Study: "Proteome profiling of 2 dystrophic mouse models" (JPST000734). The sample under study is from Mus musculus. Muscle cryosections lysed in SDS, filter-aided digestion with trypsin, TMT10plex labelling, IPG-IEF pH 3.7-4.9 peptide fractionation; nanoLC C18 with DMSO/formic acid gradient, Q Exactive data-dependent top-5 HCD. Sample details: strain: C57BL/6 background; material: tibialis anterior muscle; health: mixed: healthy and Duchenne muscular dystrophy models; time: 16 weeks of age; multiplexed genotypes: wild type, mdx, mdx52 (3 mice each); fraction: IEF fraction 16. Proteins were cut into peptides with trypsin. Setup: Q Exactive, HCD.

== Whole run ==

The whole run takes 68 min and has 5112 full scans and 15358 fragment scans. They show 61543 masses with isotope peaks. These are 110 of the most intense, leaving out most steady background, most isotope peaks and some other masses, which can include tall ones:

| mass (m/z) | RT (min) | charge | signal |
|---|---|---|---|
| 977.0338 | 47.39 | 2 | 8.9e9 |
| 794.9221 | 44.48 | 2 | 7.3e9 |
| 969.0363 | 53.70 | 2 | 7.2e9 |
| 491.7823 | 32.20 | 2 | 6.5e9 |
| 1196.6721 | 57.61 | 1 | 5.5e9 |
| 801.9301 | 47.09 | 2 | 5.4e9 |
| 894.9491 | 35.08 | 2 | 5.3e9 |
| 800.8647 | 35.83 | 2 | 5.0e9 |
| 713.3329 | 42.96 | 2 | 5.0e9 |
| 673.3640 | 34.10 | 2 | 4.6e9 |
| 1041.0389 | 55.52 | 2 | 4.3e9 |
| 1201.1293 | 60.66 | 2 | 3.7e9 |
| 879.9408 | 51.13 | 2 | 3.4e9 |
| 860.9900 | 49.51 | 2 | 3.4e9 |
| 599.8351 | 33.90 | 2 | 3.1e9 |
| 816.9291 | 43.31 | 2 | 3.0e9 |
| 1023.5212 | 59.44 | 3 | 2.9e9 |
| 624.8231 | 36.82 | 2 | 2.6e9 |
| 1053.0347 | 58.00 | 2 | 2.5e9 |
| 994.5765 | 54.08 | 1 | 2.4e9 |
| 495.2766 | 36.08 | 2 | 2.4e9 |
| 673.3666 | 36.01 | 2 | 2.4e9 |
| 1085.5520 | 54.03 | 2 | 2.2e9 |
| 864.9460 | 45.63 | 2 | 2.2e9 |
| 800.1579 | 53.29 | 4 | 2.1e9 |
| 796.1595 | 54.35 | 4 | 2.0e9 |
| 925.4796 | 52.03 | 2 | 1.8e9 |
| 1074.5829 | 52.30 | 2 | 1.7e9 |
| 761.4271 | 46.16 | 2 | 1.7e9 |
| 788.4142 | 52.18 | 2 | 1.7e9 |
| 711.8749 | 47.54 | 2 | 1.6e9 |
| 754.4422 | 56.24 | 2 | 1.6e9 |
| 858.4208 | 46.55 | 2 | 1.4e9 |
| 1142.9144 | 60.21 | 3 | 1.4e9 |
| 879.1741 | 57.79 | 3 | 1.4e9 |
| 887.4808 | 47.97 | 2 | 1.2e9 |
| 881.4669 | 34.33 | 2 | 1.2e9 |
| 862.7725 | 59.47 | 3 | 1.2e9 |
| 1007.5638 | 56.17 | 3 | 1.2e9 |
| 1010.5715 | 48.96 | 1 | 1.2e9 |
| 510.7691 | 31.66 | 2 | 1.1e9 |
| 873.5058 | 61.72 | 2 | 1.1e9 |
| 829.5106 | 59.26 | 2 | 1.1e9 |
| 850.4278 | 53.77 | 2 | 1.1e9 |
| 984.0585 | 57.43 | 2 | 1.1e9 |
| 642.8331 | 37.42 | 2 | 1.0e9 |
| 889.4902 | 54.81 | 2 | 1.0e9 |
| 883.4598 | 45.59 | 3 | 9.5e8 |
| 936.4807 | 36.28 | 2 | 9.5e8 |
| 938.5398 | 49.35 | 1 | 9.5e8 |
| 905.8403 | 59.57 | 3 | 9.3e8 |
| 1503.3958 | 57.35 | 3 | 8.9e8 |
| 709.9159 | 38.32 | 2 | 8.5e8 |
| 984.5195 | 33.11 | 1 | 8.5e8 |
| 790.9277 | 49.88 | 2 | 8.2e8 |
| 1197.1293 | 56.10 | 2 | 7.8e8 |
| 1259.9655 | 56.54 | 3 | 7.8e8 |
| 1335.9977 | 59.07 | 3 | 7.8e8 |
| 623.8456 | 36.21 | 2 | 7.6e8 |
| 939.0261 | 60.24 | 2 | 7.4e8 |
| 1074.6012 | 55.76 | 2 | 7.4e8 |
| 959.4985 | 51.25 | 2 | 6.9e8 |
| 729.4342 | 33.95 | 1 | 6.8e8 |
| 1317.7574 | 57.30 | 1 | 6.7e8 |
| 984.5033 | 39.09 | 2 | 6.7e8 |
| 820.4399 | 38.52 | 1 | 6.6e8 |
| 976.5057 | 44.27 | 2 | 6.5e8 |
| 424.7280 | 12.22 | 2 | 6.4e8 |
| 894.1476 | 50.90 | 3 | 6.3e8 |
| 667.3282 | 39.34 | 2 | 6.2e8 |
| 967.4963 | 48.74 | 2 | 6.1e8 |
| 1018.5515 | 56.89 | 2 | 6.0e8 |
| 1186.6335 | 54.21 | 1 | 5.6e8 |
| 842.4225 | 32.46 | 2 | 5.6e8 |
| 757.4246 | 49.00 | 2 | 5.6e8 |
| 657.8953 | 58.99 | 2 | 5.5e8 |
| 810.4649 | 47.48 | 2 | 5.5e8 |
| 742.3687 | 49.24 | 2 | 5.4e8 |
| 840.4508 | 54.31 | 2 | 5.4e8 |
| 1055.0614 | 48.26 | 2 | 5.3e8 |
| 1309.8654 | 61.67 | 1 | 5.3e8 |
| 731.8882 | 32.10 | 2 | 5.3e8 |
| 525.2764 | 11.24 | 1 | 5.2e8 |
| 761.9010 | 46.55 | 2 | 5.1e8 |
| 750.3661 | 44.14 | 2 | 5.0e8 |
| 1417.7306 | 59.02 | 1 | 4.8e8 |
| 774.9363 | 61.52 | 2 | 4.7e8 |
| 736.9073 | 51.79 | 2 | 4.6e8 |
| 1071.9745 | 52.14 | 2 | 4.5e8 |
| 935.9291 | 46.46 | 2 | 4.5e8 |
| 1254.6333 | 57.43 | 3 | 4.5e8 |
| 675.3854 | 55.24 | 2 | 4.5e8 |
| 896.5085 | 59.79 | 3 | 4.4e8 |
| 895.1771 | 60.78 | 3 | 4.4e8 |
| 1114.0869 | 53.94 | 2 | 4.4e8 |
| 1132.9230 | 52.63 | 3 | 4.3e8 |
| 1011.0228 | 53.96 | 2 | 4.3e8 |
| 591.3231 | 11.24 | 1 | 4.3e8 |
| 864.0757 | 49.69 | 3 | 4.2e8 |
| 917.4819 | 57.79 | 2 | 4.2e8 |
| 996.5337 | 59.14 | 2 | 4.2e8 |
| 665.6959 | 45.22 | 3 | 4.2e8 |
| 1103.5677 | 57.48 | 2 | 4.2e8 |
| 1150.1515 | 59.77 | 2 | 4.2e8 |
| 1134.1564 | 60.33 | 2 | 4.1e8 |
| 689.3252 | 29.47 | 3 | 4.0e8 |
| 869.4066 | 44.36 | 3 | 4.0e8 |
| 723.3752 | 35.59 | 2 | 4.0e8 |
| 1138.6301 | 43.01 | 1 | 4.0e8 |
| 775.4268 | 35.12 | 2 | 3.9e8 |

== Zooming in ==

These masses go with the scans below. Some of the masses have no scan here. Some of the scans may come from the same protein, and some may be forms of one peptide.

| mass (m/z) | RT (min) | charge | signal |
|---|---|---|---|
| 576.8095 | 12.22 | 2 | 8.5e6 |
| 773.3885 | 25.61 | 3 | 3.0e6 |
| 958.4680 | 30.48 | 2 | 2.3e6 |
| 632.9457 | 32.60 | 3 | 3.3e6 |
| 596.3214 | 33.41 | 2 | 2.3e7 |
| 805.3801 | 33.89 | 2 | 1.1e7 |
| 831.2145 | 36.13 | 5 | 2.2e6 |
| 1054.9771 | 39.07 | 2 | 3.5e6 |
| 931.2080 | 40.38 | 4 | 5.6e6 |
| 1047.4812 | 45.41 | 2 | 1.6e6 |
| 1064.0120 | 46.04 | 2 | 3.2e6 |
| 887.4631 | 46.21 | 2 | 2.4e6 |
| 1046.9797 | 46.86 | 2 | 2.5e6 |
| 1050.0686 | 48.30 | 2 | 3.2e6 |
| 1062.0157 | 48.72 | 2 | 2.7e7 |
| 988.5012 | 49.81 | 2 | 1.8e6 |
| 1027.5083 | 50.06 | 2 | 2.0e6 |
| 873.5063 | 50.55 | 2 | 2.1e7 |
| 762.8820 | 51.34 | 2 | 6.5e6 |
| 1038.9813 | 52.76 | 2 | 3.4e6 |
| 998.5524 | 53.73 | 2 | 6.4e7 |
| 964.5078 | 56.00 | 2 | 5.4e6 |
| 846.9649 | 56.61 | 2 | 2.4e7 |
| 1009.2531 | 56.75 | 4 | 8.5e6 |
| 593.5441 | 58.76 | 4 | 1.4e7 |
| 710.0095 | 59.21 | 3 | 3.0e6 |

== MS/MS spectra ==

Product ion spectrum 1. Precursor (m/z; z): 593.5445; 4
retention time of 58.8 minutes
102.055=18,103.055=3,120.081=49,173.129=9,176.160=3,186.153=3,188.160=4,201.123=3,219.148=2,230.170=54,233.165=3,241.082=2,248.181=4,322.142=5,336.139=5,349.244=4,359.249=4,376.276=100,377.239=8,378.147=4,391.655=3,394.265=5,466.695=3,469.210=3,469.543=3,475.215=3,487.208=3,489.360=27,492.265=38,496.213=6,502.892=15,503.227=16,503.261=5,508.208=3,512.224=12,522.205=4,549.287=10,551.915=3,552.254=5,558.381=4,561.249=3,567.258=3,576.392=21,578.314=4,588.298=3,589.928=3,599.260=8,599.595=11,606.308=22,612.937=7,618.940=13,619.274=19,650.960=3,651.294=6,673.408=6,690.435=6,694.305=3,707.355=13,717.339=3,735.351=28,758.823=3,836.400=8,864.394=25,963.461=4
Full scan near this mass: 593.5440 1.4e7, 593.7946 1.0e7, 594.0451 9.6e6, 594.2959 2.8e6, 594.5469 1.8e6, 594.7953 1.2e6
Call: (tmt)-FDGGEEVFLSGEFNSLK(tmt) and a calcium ion in place of two protons (+37.947 Da), position not fixed by the fragments
Reliability: 90%
Runners-up: none in contention
What each peak is: {"102.055": "imm. E", "120.081": "imm. F", "173.129": "int LS-CO", "201.123": "int LS", "230.170": "intact tag", "349.244": "a(1)", "359.249": "y(1)-NH3", "376.276": "y(1)", "377.239": "b(1)", "489.360": "y(2)", "492.265": "b(2)", "549.287": "b(3)", "558.381": "y(3)-H2O", "576.392": "y(3)", "578.314": "a(4)", "588.298": "b(4)-H2O", "606.308": "b(4)", "673.408": "y(4)-NH3", "690.435": "y(4)", "707.355": "a(5)", "717.339": "b(5)-H2O", "735.351": "b(5)", "836.400": "a(6)", "864.394": "b(6)", "963.461": "b(7)"}

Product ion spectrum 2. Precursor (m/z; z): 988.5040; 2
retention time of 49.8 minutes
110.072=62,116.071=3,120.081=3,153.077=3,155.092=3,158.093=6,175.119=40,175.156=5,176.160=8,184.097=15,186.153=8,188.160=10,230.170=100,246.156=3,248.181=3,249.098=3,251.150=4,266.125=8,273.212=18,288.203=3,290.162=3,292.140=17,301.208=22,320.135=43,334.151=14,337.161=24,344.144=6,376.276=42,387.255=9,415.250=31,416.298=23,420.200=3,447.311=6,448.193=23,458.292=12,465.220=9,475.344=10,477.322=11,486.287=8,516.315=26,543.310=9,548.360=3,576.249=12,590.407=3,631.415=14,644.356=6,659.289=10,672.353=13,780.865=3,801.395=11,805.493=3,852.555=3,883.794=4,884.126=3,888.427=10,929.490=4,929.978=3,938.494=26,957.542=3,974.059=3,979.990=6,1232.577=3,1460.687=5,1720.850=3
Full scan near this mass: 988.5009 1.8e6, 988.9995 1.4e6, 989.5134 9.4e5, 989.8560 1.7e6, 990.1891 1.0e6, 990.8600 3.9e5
Call: (tmt)-ANAGEESVMNLDK(succ)LR
Reliability: 90%
Runners-up: none in contention
What each peak is: {"158.093": "y(1)-NH3", "175.119": "y(1)", "230.170": "intact tag", "273.212": "a(1)", "288.203": "y(2)", "301.208": "b(1)", "387.255": "a(2)", "415.250": "b(2)", "458.292": "a(3)", "486.287": "b(3)", "516.315": "y(3)", "543.310": "b(4)", "644.356": "a(5)", "672.353": "b(5)", "801.395": "b(6)", "888.427": "b(7)", "979.990": "p-NH3^2+", "1232.577": "b(10)", "1460.687": "b(12)"}

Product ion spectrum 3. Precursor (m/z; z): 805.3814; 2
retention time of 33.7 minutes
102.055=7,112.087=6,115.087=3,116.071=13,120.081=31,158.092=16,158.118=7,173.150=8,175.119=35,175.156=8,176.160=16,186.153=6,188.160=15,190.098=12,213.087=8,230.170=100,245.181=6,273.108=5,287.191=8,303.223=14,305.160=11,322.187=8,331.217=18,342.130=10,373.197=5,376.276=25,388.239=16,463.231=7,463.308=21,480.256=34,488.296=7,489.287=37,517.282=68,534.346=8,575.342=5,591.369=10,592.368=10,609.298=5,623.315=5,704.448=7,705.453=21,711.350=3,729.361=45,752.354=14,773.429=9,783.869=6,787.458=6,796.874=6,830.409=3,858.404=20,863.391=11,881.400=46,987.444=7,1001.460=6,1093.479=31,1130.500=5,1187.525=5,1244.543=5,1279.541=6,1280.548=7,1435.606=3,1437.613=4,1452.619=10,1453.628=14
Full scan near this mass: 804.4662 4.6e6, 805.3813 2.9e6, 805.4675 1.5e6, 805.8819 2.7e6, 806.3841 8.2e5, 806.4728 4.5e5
Call: (tmt)-TGEPDEEE(me)GTFR
Reliability: 45%
Runners-up: (tmt)-TGEPDEE(me)EGTFR, probability 40%
What each peak is (top candidate): {"102.055": "imm. E", "112.087": "imm. R-NH3", "120.081": "imm. F", "158.092": "y(1)-NH3", "175.119": "y(1)", "213.087": "int PD", "230.170": "intact tag", "273.108": "int EE(me)", "303.223": "a(1)", "305.160": "y(2)-NH3", "322.187": "y(2)", "331.217": "b(1)", "342.130": "int EPD", "388.239": "b(2)", "463.231": "y(4)-NH3", "480.256": "y(4)", "489.287": "a(3)", "517.282": "b(3)", "623.315": "y(5)", "711.350": "b(5)-H2O", "729.361": "b(5)", "752.354": "y(6)", "796.874": "p-NH3^2+", "830.409": "a(6)", "858.404": "b(6)", "863.391": "y(7)-H2O", "881.400": "y(7)", "987.444": "b(7)", "1093.479": "y(9)", "1130.500": "b(8)", "1187.525": "b(9)", "1279.541": "y(11)", "1280.548": "y(11) iso1"}

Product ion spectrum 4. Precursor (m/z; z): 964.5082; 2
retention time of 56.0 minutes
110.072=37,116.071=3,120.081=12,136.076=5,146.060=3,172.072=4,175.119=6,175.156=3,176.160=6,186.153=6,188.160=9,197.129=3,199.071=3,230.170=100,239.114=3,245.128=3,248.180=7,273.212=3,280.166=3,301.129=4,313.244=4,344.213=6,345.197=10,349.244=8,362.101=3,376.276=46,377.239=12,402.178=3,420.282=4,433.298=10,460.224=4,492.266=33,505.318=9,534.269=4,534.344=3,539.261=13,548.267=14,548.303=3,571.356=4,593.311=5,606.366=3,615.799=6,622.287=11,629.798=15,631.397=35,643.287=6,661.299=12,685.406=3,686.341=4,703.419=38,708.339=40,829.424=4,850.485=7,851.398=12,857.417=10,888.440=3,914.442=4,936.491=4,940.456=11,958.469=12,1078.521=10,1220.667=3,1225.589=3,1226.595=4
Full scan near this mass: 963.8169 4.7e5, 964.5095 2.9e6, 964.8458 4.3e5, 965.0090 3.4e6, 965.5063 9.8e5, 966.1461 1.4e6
Call: (tmt)-FDTDE(me)LNFPTEK(tmt)
Reliability: 90%
Runners-up: none in contention
What each peak is: {"120.081": "imm. F", "230.170": "intact tag", "349.244": "a(1)", "376.276": "y(1)", "377.239": "b(1)", "492.266": "b(2)", "505.318": "y(2)", "593.311": "b(3)", "606.366": "y(3)", "685.406": "y(4)-H2O", "703.419": "y(4)", "708.339": "b(4)", "850.485": "y(5)", "851.398": "b(5)", "1078.521": "b(7)", "1220.667": "y(8)", "1225.589": "b(8)", "1226.595": "b(8) iso1"}

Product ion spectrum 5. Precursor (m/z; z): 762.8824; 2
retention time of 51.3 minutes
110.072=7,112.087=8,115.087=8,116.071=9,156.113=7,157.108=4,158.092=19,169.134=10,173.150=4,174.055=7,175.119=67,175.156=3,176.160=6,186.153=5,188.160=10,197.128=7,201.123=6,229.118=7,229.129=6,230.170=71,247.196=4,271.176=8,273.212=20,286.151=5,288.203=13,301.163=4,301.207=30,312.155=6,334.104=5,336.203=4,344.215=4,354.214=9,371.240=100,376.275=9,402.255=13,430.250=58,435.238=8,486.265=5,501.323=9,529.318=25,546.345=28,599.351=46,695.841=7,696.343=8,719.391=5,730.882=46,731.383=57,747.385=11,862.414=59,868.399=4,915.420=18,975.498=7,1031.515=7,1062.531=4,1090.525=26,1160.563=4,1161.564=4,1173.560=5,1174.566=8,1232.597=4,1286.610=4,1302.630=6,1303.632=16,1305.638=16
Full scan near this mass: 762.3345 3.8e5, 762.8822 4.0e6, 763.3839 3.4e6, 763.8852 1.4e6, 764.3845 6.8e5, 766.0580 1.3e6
Call: (tmt)-AEVW(diox)DLDM(ox)LR
Reliability: 90%
Runners-up: none in contention
What each peak is: {"112.087": "imm. R-NH3", "157.108": "y(1)-H2O", "158.092": "y(1)-NH3", "175.119": "y(1)", "230.170": "intact tag", "271.176": "y(2)-NH3", "273.212": "a(1)", "288.203": "y(2)", "301.207": "b(1)", "371.240": "y(3)-CH4SO", "402.255": "a(2)", "430.250": "b(2)", "435.238": "y(3)", "486.265": "y(4)-CH4SO", "501.323": "a(3)", "529.318": "b(3)", "599.351": "y(5)-CH4SO", "719.391": "a(4)", "730.882": "p-CH4SO^2+", "731.383": "p-CH4SO^2+ iso1", "747.385": "b(4)", "862.414": "b(5)", "975.498": "b(6)", "1031.515": "y(8)-CH4SO", "1062.531": "a(7)", "1090.525": "b(7)", "1160.563": "y(9)-CH4SO", "1161.564": "y(9)-CH4SO iso1", "1173.560": "b(8)-CH4SO", "1174.566": "b(8)-CH4SO iso1"}

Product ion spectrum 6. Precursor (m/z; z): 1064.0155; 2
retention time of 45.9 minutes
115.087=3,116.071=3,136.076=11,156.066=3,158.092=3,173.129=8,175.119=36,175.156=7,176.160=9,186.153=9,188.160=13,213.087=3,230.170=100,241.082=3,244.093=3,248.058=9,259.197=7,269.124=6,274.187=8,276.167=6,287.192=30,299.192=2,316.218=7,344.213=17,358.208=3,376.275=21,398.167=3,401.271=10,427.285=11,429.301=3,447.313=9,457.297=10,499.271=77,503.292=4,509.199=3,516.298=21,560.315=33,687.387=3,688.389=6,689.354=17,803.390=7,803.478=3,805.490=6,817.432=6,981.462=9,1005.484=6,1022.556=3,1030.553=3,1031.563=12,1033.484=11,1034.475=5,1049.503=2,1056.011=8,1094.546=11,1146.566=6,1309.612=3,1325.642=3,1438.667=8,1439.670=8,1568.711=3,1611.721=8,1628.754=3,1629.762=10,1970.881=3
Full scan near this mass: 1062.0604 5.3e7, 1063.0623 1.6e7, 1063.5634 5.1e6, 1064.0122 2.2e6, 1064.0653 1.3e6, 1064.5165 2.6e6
Call: (tmt)-GPDW(kyn)NTELYEEGGATVR
Reliability: 85%
Runners-up: something unlisted, probability 15%
What each peak is: {"136.076": "imm. Y", "158.092": "y(1)-NH3", "175.119": "y(1)", "213.087": "int PD", "230.170": "intact tag", "244.093": "int EGG", "259.197": "a(1)", "274.187": "y(2)", "287.192": "b(1)", "358.208": "y(3)-NH3", "499.271": "b(3)", "503.292": "y(5)", "560.315": "y(6)", "803.390": "b(5)", "981.462": "y(9)", "1005.484": "a(7)", "1033.484": "b(7)", "1094.546": "y(10)", "1146.566": "b(8)", "1438.667": "b(10)", "1439.670": "b(10) iso1", "1611.721": "y(14)-NH3", "1628.754": "y(14)"}

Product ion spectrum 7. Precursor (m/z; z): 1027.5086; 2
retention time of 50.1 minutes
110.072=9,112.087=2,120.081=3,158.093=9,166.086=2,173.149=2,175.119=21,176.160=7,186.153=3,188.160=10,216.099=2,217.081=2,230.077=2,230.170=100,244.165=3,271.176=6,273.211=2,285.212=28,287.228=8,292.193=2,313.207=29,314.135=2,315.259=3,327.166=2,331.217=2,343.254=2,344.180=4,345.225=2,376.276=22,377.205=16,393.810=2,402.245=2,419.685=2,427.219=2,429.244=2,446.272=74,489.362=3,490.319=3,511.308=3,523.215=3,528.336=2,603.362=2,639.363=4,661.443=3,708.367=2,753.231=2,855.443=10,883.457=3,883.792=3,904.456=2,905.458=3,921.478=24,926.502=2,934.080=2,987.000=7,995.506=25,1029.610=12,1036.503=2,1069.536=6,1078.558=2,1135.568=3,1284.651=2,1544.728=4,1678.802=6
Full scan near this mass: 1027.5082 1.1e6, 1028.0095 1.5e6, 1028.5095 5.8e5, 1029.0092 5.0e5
Call: (tmt)-M(ox)PTQSEVDNVFDTGLR
Reliability: 99%
Runners-up: none in contention
What each peak is: {"112.087": "imm. R-NH3", "120.081": "imm. F", "158.093": "y(1)-NH3", "175.119": "y(1)", "230.170": "intact tag", "271.176": "y(2)-NH3", "327.166": "int PTQ", "345.225": "y(3)", "377.205": "b(1)", "429.244": "y(4)-NH3", "446.272": "y(4)", "511.308": "b(3)-CH4SO", "639.363": "b(4)-CH4SO", "708.367": "y(6)", "855.443": "b(6)-CH4SO", "904.456": "y(8)-NH3", "921.478": "y(8)", "995.506": "p-CH4SO^2+", "1036.503": "y(9)", "1069.536": "b(8)-CH4SO", "1135.568": "y(10)"}

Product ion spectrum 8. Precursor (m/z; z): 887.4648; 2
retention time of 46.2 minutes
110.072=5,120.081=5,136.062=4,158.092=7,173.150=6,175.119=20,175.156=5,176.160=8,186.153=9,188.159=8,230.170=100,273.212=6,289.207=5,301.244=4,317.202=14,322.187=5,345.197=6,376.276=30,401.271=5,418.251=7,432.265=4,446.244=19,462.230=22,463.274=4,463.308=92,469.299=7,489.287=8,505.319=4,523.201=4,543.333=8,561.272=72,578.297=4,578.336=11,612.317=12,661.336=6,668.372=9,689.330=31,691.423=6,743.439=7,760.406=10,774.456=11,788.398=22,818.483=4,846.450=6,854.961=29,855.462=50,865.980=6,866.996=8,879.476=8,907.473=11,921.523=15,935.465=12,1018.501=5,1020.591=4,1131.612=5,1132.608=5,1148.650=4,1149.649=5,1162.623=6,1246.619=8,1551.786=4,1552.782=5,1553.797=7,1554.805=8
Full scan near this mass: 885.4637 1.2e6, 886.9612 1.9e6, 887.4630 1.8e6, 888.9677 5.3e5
Call: (tmt)-SEDQVFM(ox)IDSK(tmt) selected as M+1
Reliability: 99%
Runners-up: none in contention
What each peak is: {"120.081": "imm. F", "230.170": "intact tag", "289.207": "a(1)", "317.202": "b(1)", "376.276": "y(1)", "418.251": "a(2)", "446.244": "b(2)", "463.308": "y(2)", "561.272": "b(3)", "578.336": "y(3)", "661.336": "a(4)", "689.330": "b(4)", "691.423": "y(4)", "760.406": "a(5)", "774.456": "y(5)-CH4SO", "788.398": "b(5)", "854.961": "p-CH4SO^2+", "855.462": "p-CH4SO^2+ iso1", "907.473": "a(6)", "921.523": "y(6)-CH4SO", "935.465": "b(6)", "1018.501": "b(7)-CH4SO", "1020.591": "y(7)-CH4SO", "1148.650": "y(8)-CH4SO", "1149.649": "y(8)-CH4SO iso1", "1246.619": "b(9)-CH4SO"}

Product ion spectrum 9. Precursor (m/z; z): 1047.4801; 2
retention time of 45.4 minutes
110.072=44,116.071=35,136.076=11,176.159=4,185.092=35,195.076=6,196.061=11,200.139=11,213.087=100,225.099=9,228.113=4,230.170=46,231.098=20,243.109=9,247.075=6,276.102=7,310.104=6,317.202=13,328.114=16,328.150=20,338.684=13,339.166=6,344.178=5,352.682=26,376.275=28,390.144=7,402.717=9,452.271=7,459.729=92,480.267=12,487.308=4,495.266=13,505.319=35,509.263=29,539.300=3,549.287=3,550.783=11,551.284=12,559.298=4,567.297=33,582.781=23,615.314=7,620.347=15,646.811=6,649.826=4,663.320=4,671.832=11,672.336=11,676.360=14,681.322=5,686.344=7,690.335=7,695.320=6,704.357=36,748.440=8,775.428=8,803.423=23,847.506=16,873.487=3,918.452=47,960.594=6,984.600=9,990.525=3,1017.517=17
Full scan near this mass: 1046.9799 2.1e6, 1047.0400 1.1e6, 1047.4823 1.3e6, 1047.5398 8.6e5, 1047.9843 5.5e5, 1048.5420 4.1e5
Call: (tmt)-SYSHVDVM(ox)QNIMDPDP selected as M+1
Reliability: 90%
Runners-up: (tmt)-SYSHVDVMQNIM(ox)DPDP selected as M+1, probability 5%
What each peak is (top candidate): {"110.072": "imm. H", "116.071": "y(1)", "136.076": "imm. Y", "213.087": "y(2)-H2O", "225.099": "int SH", "230.170": "intact tag", "231.098": "y(2)", "243.109": "int QN", "247.075": "int MD", "276.102": "int M(ox)Q", "317.202": "b(1)", "328.114": "int DPD", "328.150": "y(3)", "390.144": "int M(ox)QN", "452.271": "a(2)", "480.267": "b(2)", "539.300": "a(3)", "549.287": "b(3)-H2O", "567.297": "b(3)", "582.781": "b(8)^2+", "646.811": "b(9)^2+", "676.360": "a(4)", "686.344": "b(4)-H2O", "695.320": "b(10)-NH3^2+", "704.357": "b(4)", "775.428": "a(5)", "803.423": "b(5)", "918.452": "b(6)", "1017.517": "b(7)"}

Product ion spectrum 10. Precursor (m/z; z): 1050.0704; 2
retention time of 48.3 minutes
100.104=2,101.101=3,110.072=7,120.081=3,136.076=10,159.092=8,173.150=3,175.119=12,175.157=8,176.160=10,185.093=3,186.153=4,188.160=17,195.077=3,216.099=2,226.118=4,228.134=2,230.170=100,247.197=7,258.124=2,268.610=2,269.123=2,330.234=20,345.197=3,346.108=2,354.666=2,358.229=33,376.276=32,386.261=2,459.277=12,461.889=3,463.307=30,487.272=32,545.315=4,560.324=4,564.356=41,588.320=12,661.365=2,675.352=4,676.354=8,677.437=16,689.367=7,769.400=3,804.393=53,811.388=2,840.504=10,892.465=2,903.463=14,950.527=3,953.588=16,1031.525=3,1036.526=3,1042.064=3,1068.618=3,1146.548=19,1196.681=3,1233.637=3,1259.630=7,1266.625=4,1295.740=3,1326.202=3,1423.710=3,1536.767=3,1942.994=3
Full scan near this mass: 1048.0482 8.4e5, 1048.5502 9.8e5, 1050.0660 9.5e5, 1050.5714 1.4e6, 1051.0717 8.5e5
Call: (tmt)-QETTDVQDLYITSK(tmt)
Reliability: 99%
Runners-up: none in contention
What each peak is: {"136.076": "imm. Y", "228.134": "int VQ", "230.170": "intact tag", "330.234": "a(1)", "358.229": "b(1)", "376.276": "y(1)", "459.277": "a(2)", "463.307": "y(2)", "487.272": "b(2)", "560.324": "a(3)", "564.356": "y(3)", "588.320": "b(3)", "677.437": "y(4)", "689.367": "b(4)", "804.393": "b(5)", "840.504": "y(5)", "903.463": "b(6)", "953.588": "y(6)", "1031.525": "b(7)", "1068.618": "y(7)", "1146.548": "b(8)", "1196.681": "y(8)", "1259.630": "b(9)", "1295.740": "y(9)"}

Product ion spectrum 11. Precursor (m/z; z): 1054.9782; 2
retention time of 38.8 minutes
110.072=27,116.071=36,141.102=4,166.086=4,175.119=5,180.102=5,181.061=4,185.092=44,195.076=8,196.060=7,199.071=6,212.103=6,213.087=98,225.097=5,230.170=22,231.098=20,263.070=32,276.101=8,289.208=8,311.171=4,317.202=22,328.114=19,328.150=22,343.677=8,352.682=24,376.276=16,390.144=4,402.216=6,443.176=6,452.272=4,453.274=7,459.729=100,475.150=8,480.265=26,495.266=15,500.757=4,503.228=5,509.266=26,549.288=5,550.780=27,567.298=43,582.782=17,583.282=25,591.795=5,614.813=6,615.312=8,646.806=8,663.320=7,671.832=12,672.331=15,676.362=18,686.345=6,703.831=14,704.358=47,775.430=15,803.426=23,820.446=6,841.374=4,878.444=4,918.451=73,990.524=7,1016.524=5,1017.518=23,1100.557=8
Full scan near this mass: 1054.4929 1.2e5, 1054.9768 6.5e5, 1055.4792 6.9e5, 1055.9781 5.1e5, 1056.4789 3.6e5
Call: (tmt)-SYSHVDVM(ox)QNIM(ox)DPDP
Reliability: 99%
Runners-up: none in contention
What each peak is: {"110.072": "imm. H", "116.071": "y(1)", "213.087": "y(2)-H2O", "225.097": "int SH", "230.170": "intact tag", "231.098": "y(2)", "263.070": "int M(ox)D", "276.101": "int M(ox)Q", "289.208": "a(1)", "317.202": "b(1)", "328.114": "int DPD", "328.150": "y(3)", "390.144": "int M(ox)QN", "443.176": "y(4)", "452.272": "a(2)", "475.150": "int M(ox)DPD", "480.265": "b(2)", "503.228": "int M(ox)QNI", "549.288": "b(3)-H2O", "567.298": "b(3)", "582.782": "b(8)^2+", "646.806": "b(9)^2+", "676.362": "a(4)", "686.345": "b(4)-H2O", "703.831": "b(10)^2+", "704.358": "b(4)", "775.430": "a(5)", "803.426": "b(5)", "918.451": "b(6)", "1017.518": "b(7)", "1100.557": "b(8)-CH4SO"}

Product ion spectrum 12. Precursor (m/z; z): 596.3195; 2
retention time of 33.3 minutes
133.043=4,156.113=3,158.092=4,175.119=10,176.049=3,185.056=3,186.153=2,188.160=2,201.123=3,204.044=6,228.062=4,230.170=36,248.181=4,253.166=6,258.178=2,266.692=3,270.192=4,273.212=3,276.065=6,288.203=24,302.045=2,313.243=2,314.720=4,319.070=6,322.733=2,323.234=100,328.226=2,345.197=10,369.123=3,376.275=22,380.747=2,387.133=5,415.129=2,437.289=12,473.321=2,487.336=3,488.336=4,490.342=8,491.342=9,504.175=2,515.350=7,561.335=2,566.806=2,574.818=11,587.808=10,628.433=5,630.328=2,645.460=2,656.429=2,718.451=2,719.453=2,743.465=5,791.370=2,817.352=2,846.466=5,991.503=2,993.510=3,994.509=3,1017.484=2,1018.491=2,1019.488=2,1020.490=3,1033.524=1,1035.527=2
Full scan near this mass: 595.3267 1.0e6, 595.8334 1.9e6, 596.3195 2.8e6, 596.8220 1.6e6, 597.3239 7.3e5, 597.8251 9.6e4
Call: no peptide assigned

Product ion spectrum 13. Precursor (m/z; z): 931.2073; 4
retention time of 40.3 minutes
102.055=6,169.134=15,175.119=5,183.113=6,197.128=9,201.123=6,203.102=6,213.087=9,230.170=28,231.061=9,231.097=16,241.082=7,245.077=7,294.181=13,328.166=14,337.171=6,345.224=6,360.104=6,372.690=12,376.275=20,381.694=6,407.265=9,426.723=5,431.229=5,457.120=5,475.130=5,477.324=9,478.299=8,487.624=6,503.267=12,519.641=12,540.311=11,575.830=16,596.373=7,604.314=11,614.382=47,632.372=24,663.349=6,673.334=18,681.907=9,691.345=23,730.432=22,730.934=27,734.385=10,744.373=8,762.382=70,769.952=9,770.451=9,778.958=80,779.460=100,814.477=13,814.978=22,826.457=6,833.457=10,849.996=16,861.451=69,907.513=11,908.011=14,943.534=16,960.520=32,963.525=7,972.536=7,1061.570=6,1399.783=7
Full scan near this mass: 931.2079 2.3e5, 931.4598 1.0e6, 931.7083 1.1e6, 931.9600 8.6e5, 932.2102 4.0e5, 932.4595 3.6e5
Call: (tmt)-GSETSAVVTEEDDDDEDAAPPVIAPRPDHTK(tmt)
Reliability: 99%
Runners-up: none in contention
What each peak is: {"102.055": "imm. E", "169.134": "int PV-CO", "183.113": "int VT-H2O", "197.128": "int PV", "201.123": "int VT", "203.102": "int ET-CO", "213.087": "int PD", "230.170": "intact tag", "231.061": "int DD", "231.097": "int ET", "245.077": "int ED", "294.181": "int PPV", "360.104": "int EDD", "376.275": "y(1)", "407.265": "int PPVI", "475.130": "int EDDD", "477.324": "y(2)", "478.299": "int PPVIA", "503.267": "b(3)", "519.641": "y(12)^3+", "540.311": "y(7)^2+", "575.830": "y(8)^2+", "596.373": "y(3)-H2O", "604.314": "b(4)", "614.382": "y(3)", "632.372": "y(9)^2+", "663.349": "a(5)", "673.334": "b(5)-H2O", "681.907": "y(10)^2+", "691.345": "b(5)", "730.432": "y(11)^2+", "730.934": "y(11)^2+ iso1", "734.385": "a(6)", "744.373": "b(6)-H2O", "762.382": "b(6)", "769.952": "y(12)-H2O^2+", "770.451": "y(12)-NH3^2+", "778.958": "y(12)^2+", "779.460": "y(12)^2+ iso1", "814.477": "y(13)^2+", "814.978": "y(13)^2+ iso1", "826.457": "y(5)", "833.457": "a(7)", "849.996": "y(14)^2+", "861.451": "b(7)", "907.513": "y(15)^2+", "908.011": "y(15)^2+ iso1", "960.520": "b(8)", "963.525": "y(16)-NH3^2+", "1061.570": "b(9)"}

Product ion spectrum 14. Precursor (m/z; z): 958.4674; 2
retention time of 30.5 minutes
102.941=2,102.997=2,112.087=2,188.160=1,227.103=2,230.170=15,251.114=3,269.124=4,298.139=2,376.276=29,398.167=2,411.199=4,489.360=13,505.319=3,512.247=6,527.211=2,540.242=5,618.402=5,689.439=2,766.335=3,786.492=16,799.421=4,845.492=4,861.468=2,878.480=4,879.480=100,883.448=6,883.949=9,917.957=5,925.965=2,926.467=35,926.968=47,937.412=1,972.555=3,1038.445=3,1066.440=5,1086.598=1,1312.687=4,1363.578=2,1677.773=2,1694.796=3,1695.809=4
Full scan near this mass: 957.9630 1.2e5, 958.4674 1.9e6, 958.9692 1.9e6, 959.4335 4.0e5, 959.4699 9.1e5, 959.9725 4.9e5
Call: (ac)-M(ox)EREPENGEPAEIK(tmt)
Reliability: 99%
Runners-up: none in contention
What each peak is: {"112.087": "imm. R-NH3", "230.170": "intact tag", "298.139": "int EPA", "376.276": "y(1)", "398.167": "int PENG", "411.199": "b(3)-CH4SO", "489.360": "y(2)", "512.247": "int EREP", "527.211": "int PENGE", "540.242": "b(4)-CH4SO", "618.402": "y(3)", "689.439": "y(4)", "766.335": "b(6)-CH4SO", "786.492": "y(5)", "799.421": "y(12)^2+", "926.467": "p-CH4SO^2+", "926.968": "p-CH4SO^2+ iso1", "972.555": "y(7)", "1066.440": "b(9)-CH4SO", "1086.598": "y(8)", "1312.687": "y(10)", "1363.578": "b(12)-CH4SO"}

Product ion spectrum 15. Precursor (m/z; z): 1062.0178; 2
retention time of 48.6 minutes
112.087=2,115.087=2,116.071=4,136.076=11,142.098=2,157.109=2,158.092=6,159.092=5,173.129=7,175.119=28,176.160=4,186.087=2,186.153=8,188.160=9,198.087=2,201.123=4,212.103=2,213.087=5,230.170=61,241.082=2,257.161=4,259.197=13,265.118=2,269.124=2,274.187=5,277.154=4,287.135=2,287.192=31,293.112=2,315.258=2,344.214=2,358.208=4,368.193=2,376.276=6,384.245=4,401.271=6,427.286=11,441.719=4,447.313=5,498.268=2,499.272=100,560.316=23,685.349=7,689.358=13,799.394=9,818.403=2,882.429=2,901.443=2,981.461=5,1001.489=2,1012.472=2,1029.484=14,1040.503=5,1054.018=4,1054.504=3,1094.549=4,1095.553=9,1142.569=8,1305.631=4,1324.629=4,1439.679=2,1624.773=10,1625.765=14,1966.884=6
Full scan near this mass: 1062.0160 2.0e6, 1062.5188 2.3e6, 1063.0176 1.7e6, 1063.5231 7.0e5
Relative to scan 6, the neutral mass is about 4.00 Da lighter. Shared peaks include scan 6's b(1), b(3), y(1), y(2), y(6), y(9) and y(10). Shifted by that mass: that scan's b(5) to 799.394, b(7) to 1029.484, b(8) to 1142.569, y(14) to 1624.773.
Call: (tmt)-GPDWNTELYEEGGATVR
Reliability: 99%
Runners-up: none in contention
What each peak is: {"112.087": "imm. R-NH3", "136.076": "imm. Y", "157.109": "y(1)-H2O", "158.092": "y(1)-NH3", "159.092": "imm. W", "173.129": "int TV-CO", "175.119": "y(1)", "186.087": "int GGA", "201.123": "int TV", "213.087": "int PD", "230.170": "intact tag", "257.161": "y(2)-NH3", "259.197": "a(1)", "265.118": "int YE-CO", "274.187": "y(2)", "277.154": "int LY", "287.135": "int GGAT", "287.192": "b(1)", "293.112": "int YE", "358.208": "y(3)-NH3", "384.245": "b(2)", "499.272": "b(3)", "560.316": "y(6)", "685.349": "b(4)", "689.358": "y(7)", "799.394": "b(5)", "818.403": "y(8)", "882.429": "b(6)-H2O", "981.461": "y(9)", "1001.489": "a(7)", "1029.484": "b(7)", "1094.549": "y(10)", "1142.569": "b(8)", "1305.631": "b(9)", "1324.629": "y(12)", "1624.773": "y(14)", "1625.765": "y(14) iso1"}

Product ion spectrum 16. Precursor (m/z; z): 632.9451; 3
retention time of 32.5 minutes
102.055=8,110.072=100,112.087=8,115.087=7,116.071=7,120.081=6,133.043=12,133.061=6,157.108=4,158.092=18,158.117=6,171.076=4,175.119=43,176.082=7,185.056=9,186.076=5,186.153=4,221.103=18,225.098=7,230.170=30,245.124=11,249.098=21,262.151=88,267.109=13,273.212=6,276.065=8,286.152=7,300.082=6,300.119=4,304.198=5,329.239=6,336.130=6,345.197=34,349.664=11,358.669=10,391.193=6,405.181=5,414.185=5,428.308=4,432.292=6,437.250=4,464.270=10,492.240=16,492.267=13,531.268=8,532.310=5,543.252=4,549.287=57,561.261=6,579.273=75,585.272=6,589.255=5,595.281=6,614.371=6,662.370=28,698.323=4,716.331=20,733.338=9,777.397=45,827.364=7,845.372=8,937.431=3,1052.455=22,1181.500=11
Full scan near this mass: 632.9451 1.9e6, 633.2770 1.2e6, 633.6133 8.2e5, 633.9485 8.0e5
Call: (tmt)-DFGLDC(cam)DEHSTESR
Reliability: 99%
Runners-up: none in contention
What each peak is: {"102.055": "imm. E", "110.072": "imm. H", "112.087": "imm. R-NH3", "120.081": "imm. F", "133.043": "imm. C(cam)", "157.108": "y(1)-H2O", "158.092": "y(1)-NH3", "175.119": "y(1)", "225.098": "int HS", "230.170": "intact tag", "245.124": "y(2)-NH3", "249.098": "int EH-H2O", "262.151": "y(2)", "267.109": "int EH", "276.065": "int DC(cam)", "345.197": "b(1)", "349.664": "y(6)-H2O^2+", "358.669": "y(6)^2+", "391.193": "y(3)", "414.185": "y(7)-H2O^2+", "464.270": "a(2)", "492.240": "y(4)", "492.267": "b(2)", "549.287": "b(3)", "561.261": "y(5)-H2O", "579.273": "y(5)", "662.370": "b(4)", "698.323": "y(6)-H2O", "716.331": "y(6)", "777.397": "b(5)", "827.364": "y(7)-H2O", "845.372": "y(7)", "937.431": "b(6)", "1052.455": "b(7)", "1181.500": "b(8)"}

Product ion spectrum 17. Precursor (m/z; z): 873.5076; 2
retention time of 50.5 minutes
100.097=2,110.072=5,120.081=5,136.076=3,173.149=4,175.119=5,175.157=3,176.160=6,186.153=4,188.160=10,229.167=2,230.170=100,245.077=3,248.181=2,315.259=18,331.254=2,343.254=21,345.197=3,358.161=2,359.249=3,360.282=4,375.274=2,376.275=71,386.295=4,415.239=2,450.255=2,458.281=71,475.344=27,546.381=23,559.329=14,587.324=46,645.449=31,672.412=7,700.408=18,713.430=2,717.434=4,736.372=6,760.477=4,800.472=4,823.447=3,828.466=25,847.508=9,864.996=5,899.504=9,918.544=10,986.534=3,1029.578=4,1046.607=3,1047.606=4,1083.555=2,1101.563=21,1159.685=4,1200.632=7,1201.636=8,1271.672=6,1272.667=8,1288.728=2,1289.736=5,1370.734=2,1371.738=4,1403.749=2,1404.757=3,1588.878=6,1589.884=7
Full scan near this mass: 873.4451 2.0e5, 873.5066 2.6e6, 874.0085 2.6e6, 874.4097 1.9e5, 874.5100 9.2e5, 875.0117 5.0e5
Call: (tmt)-LDELQASDVAVK(tmt)
Reliability: 99%
Runners-up: none in contention
What each peak is: {"230.170": "intact tag", "245.077": "int DE", "315.259": "a(1)", "343.254": "b(1)", "358.161": "int DEL", "359.249": "y(1)-NH3", "376.275": "y(1)", "458.281": "b(2)", "475.344": "y(2)", "546.381": "y(3)", "559.329": "a(3)", "587.324": "b(3)", "645.449": "y(4)", "672.412": "a(4)", "700.408": "b(4)", "760.477": "y(5)", "800.472": "a(5)", "828.466": "b(5)", "847.508": "y(6)", "864.996": "p-NH3^2+", "899.504": "b(6)", "918.544": "y(7)", "986.534": "b(7)", "1029.578": "y(8)-NH3", "1046.607": "y(8)", "1047.606": "y(8) iso1", "1083.555": "b(8)-H2O", "1101.563": "b(8)", "1159.685": "y(9)", "1200.632": "b(9)", "1201.636": "b(9) iso1", "1271.672": "b(10)", "1272.667": "b(10) iso1", "1288.728": "y(10)", "1370.734": "b(11)", "1403.749": "y(11)", "1404.757": "y(11) iso1"}

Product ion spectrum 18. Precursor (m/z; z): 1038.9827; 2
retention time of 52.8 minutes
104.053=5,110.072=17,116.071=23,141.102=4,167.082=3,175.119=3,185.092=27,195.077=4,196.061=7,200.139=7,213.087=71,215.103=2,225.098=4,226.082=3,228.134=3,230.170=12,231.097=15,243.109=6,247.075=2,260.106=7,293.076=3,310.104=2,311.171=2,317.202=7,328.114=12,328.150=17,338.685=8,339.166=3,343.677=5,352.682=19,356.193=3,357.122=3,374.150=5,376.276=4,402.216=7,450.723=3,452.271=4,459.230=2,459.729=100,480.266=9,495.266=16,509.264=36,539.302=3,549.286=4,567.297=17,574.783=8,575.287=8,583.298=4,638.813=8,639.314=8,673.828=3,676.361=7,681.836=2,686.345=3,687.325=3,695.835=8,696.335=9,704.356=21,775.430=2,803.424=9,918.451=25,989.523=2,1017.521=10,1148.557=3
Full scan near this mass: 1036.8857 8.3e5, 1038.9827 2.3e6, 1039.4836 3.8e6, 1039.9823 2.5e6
Against scan 11, this peptide measures about 31.99 Da lighter. The peaks in common include scan 11's b(3), b(4), b(5), b(6), b(7), y(1), y(2) and y(3).
Call: (tmt)-SYSHVDVMQNIMDPDP
Reliability: 99%
Runners-up: none in contention
What each peak is: {"104.053": "imm. M", "110.072": "imm. H", "116.071": "y(1)", "200.139": "int NI-CO", "213.087": "y(2)-H2O", "215.103": "int VD", "225.098": "int SH", "228.134": "int NI", "230.170": "intact tag", "231.097": "y(2)", "243.109": "int QN", "247.075": "int MD", "260.106": "int MQ", "317.202": "b(1)", "328.114": "int DPD", "328.150": "y(3)", "356.193": "int QNI", "374.150": "int MQN", "452.271": "a(2)", "480.266": "b(2)", "539.302": "a(3)", "549.286": "b(3)-H2O", "567.297": "b(3)", "574.783": "b(8)^2+", "575.287": "b(8)^2+ iso1", "638.813": "b(9)^2+", "639.314": "b(9)^2+ iso1", "676.361": "a(4)", "686.345": "b(4)-H2O", "687.325": "b(10)-NH3^2+", "695.835": "b(10)^2+", "696.335": "b(10)^2+ iso1", "704.356": "b(4)", "775.430": "a(5)", "803.424": "b(5)", "918.451": "b(6)", "989.523": "a(7)", "1017.521": "b(7)", "1148.557": "b(8)"}

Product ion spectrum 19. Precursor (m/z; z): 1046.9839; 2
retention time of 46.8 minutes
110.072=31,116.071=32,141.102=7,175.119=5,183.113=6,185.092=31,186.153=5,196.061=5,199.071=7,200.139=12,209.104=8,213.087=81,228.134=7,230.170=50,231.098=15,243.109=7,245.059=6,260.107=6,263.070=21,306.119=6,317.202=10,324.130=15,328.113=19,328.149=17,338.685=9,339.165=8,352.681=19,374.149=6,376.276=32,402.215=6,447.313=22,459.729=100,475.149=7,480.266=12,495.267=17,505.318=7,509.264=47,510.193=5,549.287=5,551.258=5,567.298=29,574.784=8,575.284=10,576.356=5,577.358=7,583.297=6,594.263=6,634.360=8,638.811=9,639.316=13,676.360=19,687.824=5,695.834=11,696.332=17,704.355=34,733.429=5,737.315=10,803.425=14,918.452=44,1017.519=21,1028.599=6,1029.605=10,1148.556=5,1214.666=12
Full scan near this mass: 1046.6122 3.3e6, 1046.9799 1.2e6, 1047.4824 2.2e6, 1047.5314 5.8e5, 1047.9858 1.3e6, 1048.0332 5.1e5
Compared with scan 11, the neutral mass is about 15.99 Da lighter. Shared peaks include that scan's b(3), b(4), b(5), b(6), b(7), y(1), y(2) and y(3). Moved by the same mass, divided by the ion's charge: scan 11's b(8)^2+ to 574.784, b(9)^2+ to 638.811, b(10)^2+ to 695.834.
Call: (tmt)-SYSHVDVMQNIM(ox)DPDP
Reliability: 99%
Runners-up: none in contention
What each peak is: {"110.072": "imm. H", "116.071": "y(1)", "213.087": "y(2)-H2O", "230.170": "intact tag", "231.098": "y(2)", "317.202": "b(1)", "328.113": "int DPD", "328.149": "y(3)", "374.149": "int MQN", "475.149": "int M(ox)DPD", "480.266": "b(2)", "549.287": "b(3)-H2O", "567.298": "b(3)", "574.784": "b(8)^2+", "575.284": "b(8)^2+ iso1", "638.811": "b(9)^2+", "639.316": "b(9)^2+ iso1", "676.360": "a(4)", "695.834": "b(10)^2+", "696.332": "b(10)^2+ iso1", "704.355": "b(4)", "803.425": "b(5)", "918.452": "b(6)", "1017.519": "b(7)", "1148.556": "b(8)"}

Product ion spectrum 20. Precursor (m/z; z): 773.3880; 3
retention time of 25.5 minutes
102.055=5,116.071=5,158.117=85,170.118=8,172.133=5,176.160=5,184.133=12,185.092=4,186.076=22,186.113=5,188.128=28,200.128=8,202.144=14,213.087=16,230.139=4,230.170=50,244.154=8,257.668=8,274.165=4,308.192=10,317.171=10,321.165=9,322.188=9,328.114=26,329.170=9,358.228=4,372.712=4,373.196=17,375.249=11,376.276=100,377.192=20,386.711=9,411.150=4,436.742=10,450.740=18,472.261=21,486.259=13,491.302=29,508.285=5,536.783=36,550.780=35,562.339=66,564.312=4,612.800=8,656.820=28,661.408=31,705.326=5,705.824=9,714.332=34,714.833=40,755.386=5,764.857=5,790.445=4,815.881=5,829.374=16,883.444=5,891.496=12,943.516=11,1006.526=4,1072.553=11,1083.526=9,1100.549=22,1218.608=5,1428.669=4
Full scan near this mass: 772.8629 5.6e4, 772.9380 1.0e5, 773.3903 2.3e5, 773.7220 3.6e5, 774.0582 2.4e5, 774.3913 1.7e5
Call: (tmt)-QREEQAEPDGTE(me)E(me)ADK(tmt)
Reliability: 85%
Runners-up: something unlisted, probability 15%
What each peak is: {"102.055": "imm. E", "230.170": "intact tag", "257.668": "b(2)^2+", "322.188": "b(3)^2+", "358.228": "b(1)", "376.276": "y(1)", "386.711": "b(4)^2+", "450.740": "b(5)^2+", "486.259": "b(6)^2+", "491.302": "y(2)", "550.780": "b(7)^2+", "562.339": "y(3)", "656.820": "b(9)^2+", "755.386": "b(4)-NH3", "883.444": "b(5)-NH3", "1006.526": "y(7)", "1072.553": "a(7)", "1083.526": "b(7)-NH3", "1100.549": "b(7)", "1218.608": "y(9)"}

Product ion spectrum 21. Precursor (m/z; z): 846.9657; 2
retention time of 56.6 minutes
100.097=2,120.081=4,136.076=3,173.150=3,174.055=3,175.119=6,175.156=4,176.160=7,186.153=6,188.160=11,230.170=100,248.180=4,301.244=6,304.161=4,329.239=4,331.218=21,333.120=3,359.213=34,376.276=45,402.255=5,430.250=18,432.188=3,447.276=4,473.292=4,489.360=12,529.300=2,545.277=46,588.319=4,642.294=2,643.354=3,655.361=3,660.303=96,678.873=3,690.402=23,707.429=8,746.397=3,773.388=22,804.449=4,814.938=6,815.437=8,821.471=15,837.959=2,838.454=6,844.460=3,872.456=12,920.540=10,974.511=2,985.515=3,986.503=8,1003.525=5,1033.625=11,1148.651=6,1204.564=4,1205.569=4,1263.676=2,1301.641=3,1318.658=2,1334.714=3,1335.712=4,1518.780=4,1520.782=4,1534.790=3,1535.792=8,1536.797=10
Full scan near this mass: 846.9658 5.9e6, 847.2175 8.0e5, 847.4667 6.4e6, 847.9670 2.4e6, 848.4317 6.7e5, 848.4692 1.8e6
Call: (tmt)-EADDIVNW(diox)LK(tmt)
Reliability: 90%
Runners-up: none in contention
What each peak is: {"230.170": "intact tag", "331.218": "a(1)", "333.120": "int NW(diox)", "359.213": "b(1)", "376.276": "y(1)", "402.255": "a(2)", "430.250": "b(2)", "432.188": "int VNW(diox)", "489.360": "y(2)", "545.277": "b(3)", "642.294": "b(4)-H2O", "660.303": "b(4)", "690.402": "y(3)-NH3", "707.429": "y(3)", "773.388": "b(5)", "804.449": "y(4)-NH3", "821.471": "y(4)", "837.959": "p-H2O^2+", "838.454": "p-NH3^2+", "844.460": "a(6)", "872.456": "b(6)", "920.540": "y(5)", "986.503": "b(7)", "1033.625": "y(6)", "1148.651": "y(7)", "1204.564": "b(8)", "1205.569": "b(8) iso1", "1263.676": "y(8)", "1334.714": "y(9)", "1335.712": "y(9) iso1"}

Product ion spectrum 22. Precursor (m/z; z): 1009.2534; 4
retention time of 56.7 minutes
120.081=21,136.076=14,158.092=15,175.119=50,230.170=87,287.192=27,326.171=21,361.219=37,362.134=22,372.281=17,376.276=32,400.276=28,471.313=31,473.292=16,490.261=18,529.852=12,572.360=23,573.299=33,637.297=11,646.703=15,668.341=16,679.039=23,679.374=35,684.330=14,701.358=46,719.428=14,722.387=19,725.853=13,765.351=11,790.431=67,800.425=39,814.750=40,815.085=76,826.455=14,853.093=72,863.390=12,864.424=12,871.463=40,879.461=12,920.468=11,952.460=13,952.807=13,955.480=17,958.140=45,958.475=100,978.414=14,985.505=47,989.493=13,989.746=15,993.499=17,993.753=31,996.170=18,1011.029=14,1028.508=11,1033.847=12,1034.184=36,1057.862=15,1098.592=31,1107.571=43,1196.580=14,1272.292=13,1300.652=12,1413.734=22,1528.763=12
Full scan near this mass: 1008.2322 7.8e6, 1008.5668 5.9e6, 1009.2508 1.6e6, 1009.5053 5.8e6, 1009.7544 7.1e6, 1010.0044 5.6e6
Call: (tmt)-GLATFC(cam)LDK(tmt)DALRDEYDDLSDLNAVQM(ox)ESVR
Reliability: 99%
Runners-up: none in contention
What each peak is: {"120.081": "imm. F", "136.076": "imm. Y", "158.092": "y(1)-NH3", "175.119": "y(1)", "230.170": "intact tag", "287.192": "b(1)", "361.219": "y(3)", "372.281": "a(2)", "400.276": "b(2)", "471.313": "b(3)", "490.261": "y(4)", "572.360": "b(4)", "573.299": "y(5)-CH4SO", "637.297": "y(5)", "679.039": "b(14)^3+", "679.374": "b(14)^3+ iso1", "701.358": "y(6)-CH4SO", "719.428": "b(5)", "765.351": "y(6)", "790.431": "b(10)^2+", "800.425": "y(7)-CH4SO", "814.750": "b(17)^3+", "815.085": "b(17)^3+ iso1", "853.093": "b(18)^3+", "864.424": "y(7)", "871.463": "y(8)-CH4SO", "879.461": "b(6)", "958.140": "b(21)^3+", "958.475": "b(21)^3+ iso1", "985.505": "y(9)-CH4SO", "1033.847": "b(23)^3+", "1034.184": "b(23)^3+ iso1", "1098.592": "y(10)-CH4SO", "1107.571": "b(8)", "1300.652": "y(12)-CH4SO", "1413.734": "y(13)-CH4SO", "1528.763": "y(14)-CH4SO"}

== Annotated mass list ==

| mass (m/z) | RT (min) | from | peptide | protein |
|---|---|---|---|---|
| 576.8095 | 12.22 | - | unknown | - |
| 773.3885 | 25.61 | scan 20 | (tmt)-QREEQAEPDGTE(me)E(me)ADK(tmt) | Myh7 |
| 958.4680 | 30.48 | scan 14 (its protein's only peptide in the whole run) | (ac)-M(ox)EREPENGEPAEIK(tmt) | Spart (rests on one peptide) |
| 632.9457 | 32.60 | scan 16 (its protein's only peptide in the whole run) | (tmt)-DFGLDC(cam)DEHSTESR | Mstn (rests on one peptide) |
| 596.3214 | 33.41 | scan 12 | unknown | - |
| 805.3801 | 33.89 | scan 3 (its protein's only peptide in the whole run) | (tmt)-TGEPDEEE(me)GTFR (site uncertain) | Fxyd1 (rests on one peptide) |
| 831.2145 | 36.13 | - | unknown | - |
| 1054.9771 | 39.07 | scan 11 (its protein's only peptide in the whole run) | (tmt)-SYSHVDVM(ox)QNIM(ox)DPDP | Mcat (rests on one peptide) |
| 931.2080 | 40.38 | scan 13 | (tmt)-GSETSAVVTEEDDDDEDAAPPVIAPRPDHTK(tmt) | Pak2 |
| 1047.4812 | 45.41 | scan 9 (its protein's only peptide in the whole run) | (tmt)-SYSHVDVM(ox)QNIMDPDP selected as M+1 (site uncertain) | Mcat (rests on one peptide) |
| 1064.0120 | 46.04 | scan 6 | (tmt)-GPDW(kyn)NTELYEEGGATVR | Phka1 |
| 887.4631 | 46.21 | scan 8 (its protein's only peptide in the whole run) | (tmt)-SEDQVFM(ox)IDSK(tmt) selected as M+1 | Sema3c (rests on one peptide) |
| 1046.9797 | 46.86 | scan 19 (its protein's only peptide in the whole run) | (tmt)-SYSHVDVMQNIM(ox)DPDP | Mcat (rests on one peptide) |
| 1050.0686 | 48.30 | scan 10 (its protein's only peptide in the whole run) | (tmt)-QETTDVQDLYITSK(tmt) | Macf1 (rests on one peptide) |
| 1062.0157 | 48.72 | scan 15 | (tmt)-GPDWNTELYEEGGATVR | Phka1 |
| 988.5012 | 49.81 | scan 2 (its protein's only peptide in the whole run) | (tmt)-ANAGEESVMNLDK(succ)LR | Sdha (rests on one peptide) |
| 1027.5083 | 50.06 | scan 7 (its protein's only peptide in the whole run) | (tmt)-M(ox)PTQSEVDNVFDTGLR | Atg101 (rests on one peptide) |
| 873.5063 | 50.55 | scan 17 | (tmt)-LDELQASDVAVK(tmt) | Tpr |
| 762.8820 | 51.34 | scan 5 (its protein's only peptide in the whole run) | (tmt)-AEVW(diox)DLDM(ox)LR | Edc4 (rests on one peptide) |
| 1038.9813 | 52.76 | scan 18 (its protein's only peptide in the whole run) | (tmt)-SYSHVDVMQNIMDPDP | Mcat (rests on one peptide) |
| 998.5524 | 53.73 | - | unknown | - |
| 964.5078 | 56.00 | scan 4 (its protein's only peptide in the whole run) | (tmt)-FDTDE(me)LNFPTEK(tmt) | Atp1a2 (rests on one peptide) |
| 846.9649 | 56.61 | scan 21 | (tmt)-EADDIVNW(diox)LK(tmt) | P4hb |
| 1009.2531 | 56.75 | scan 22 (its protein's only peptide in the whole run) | (tmt)-GLATFC(cam)LDK(tmt)DALRDEYDDLSDLNAVQM(ox)ESVR | Pgrmc2 (rests on one peptide) |
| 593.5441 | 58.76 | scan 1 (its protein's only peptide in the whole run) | (tmt)-FDGGEEVFLSGEFNSLK(tmt) with a calcium ion in place of two protons (+37.947 Da) (unlocalised) | Decr1 (rests on one peptide) |
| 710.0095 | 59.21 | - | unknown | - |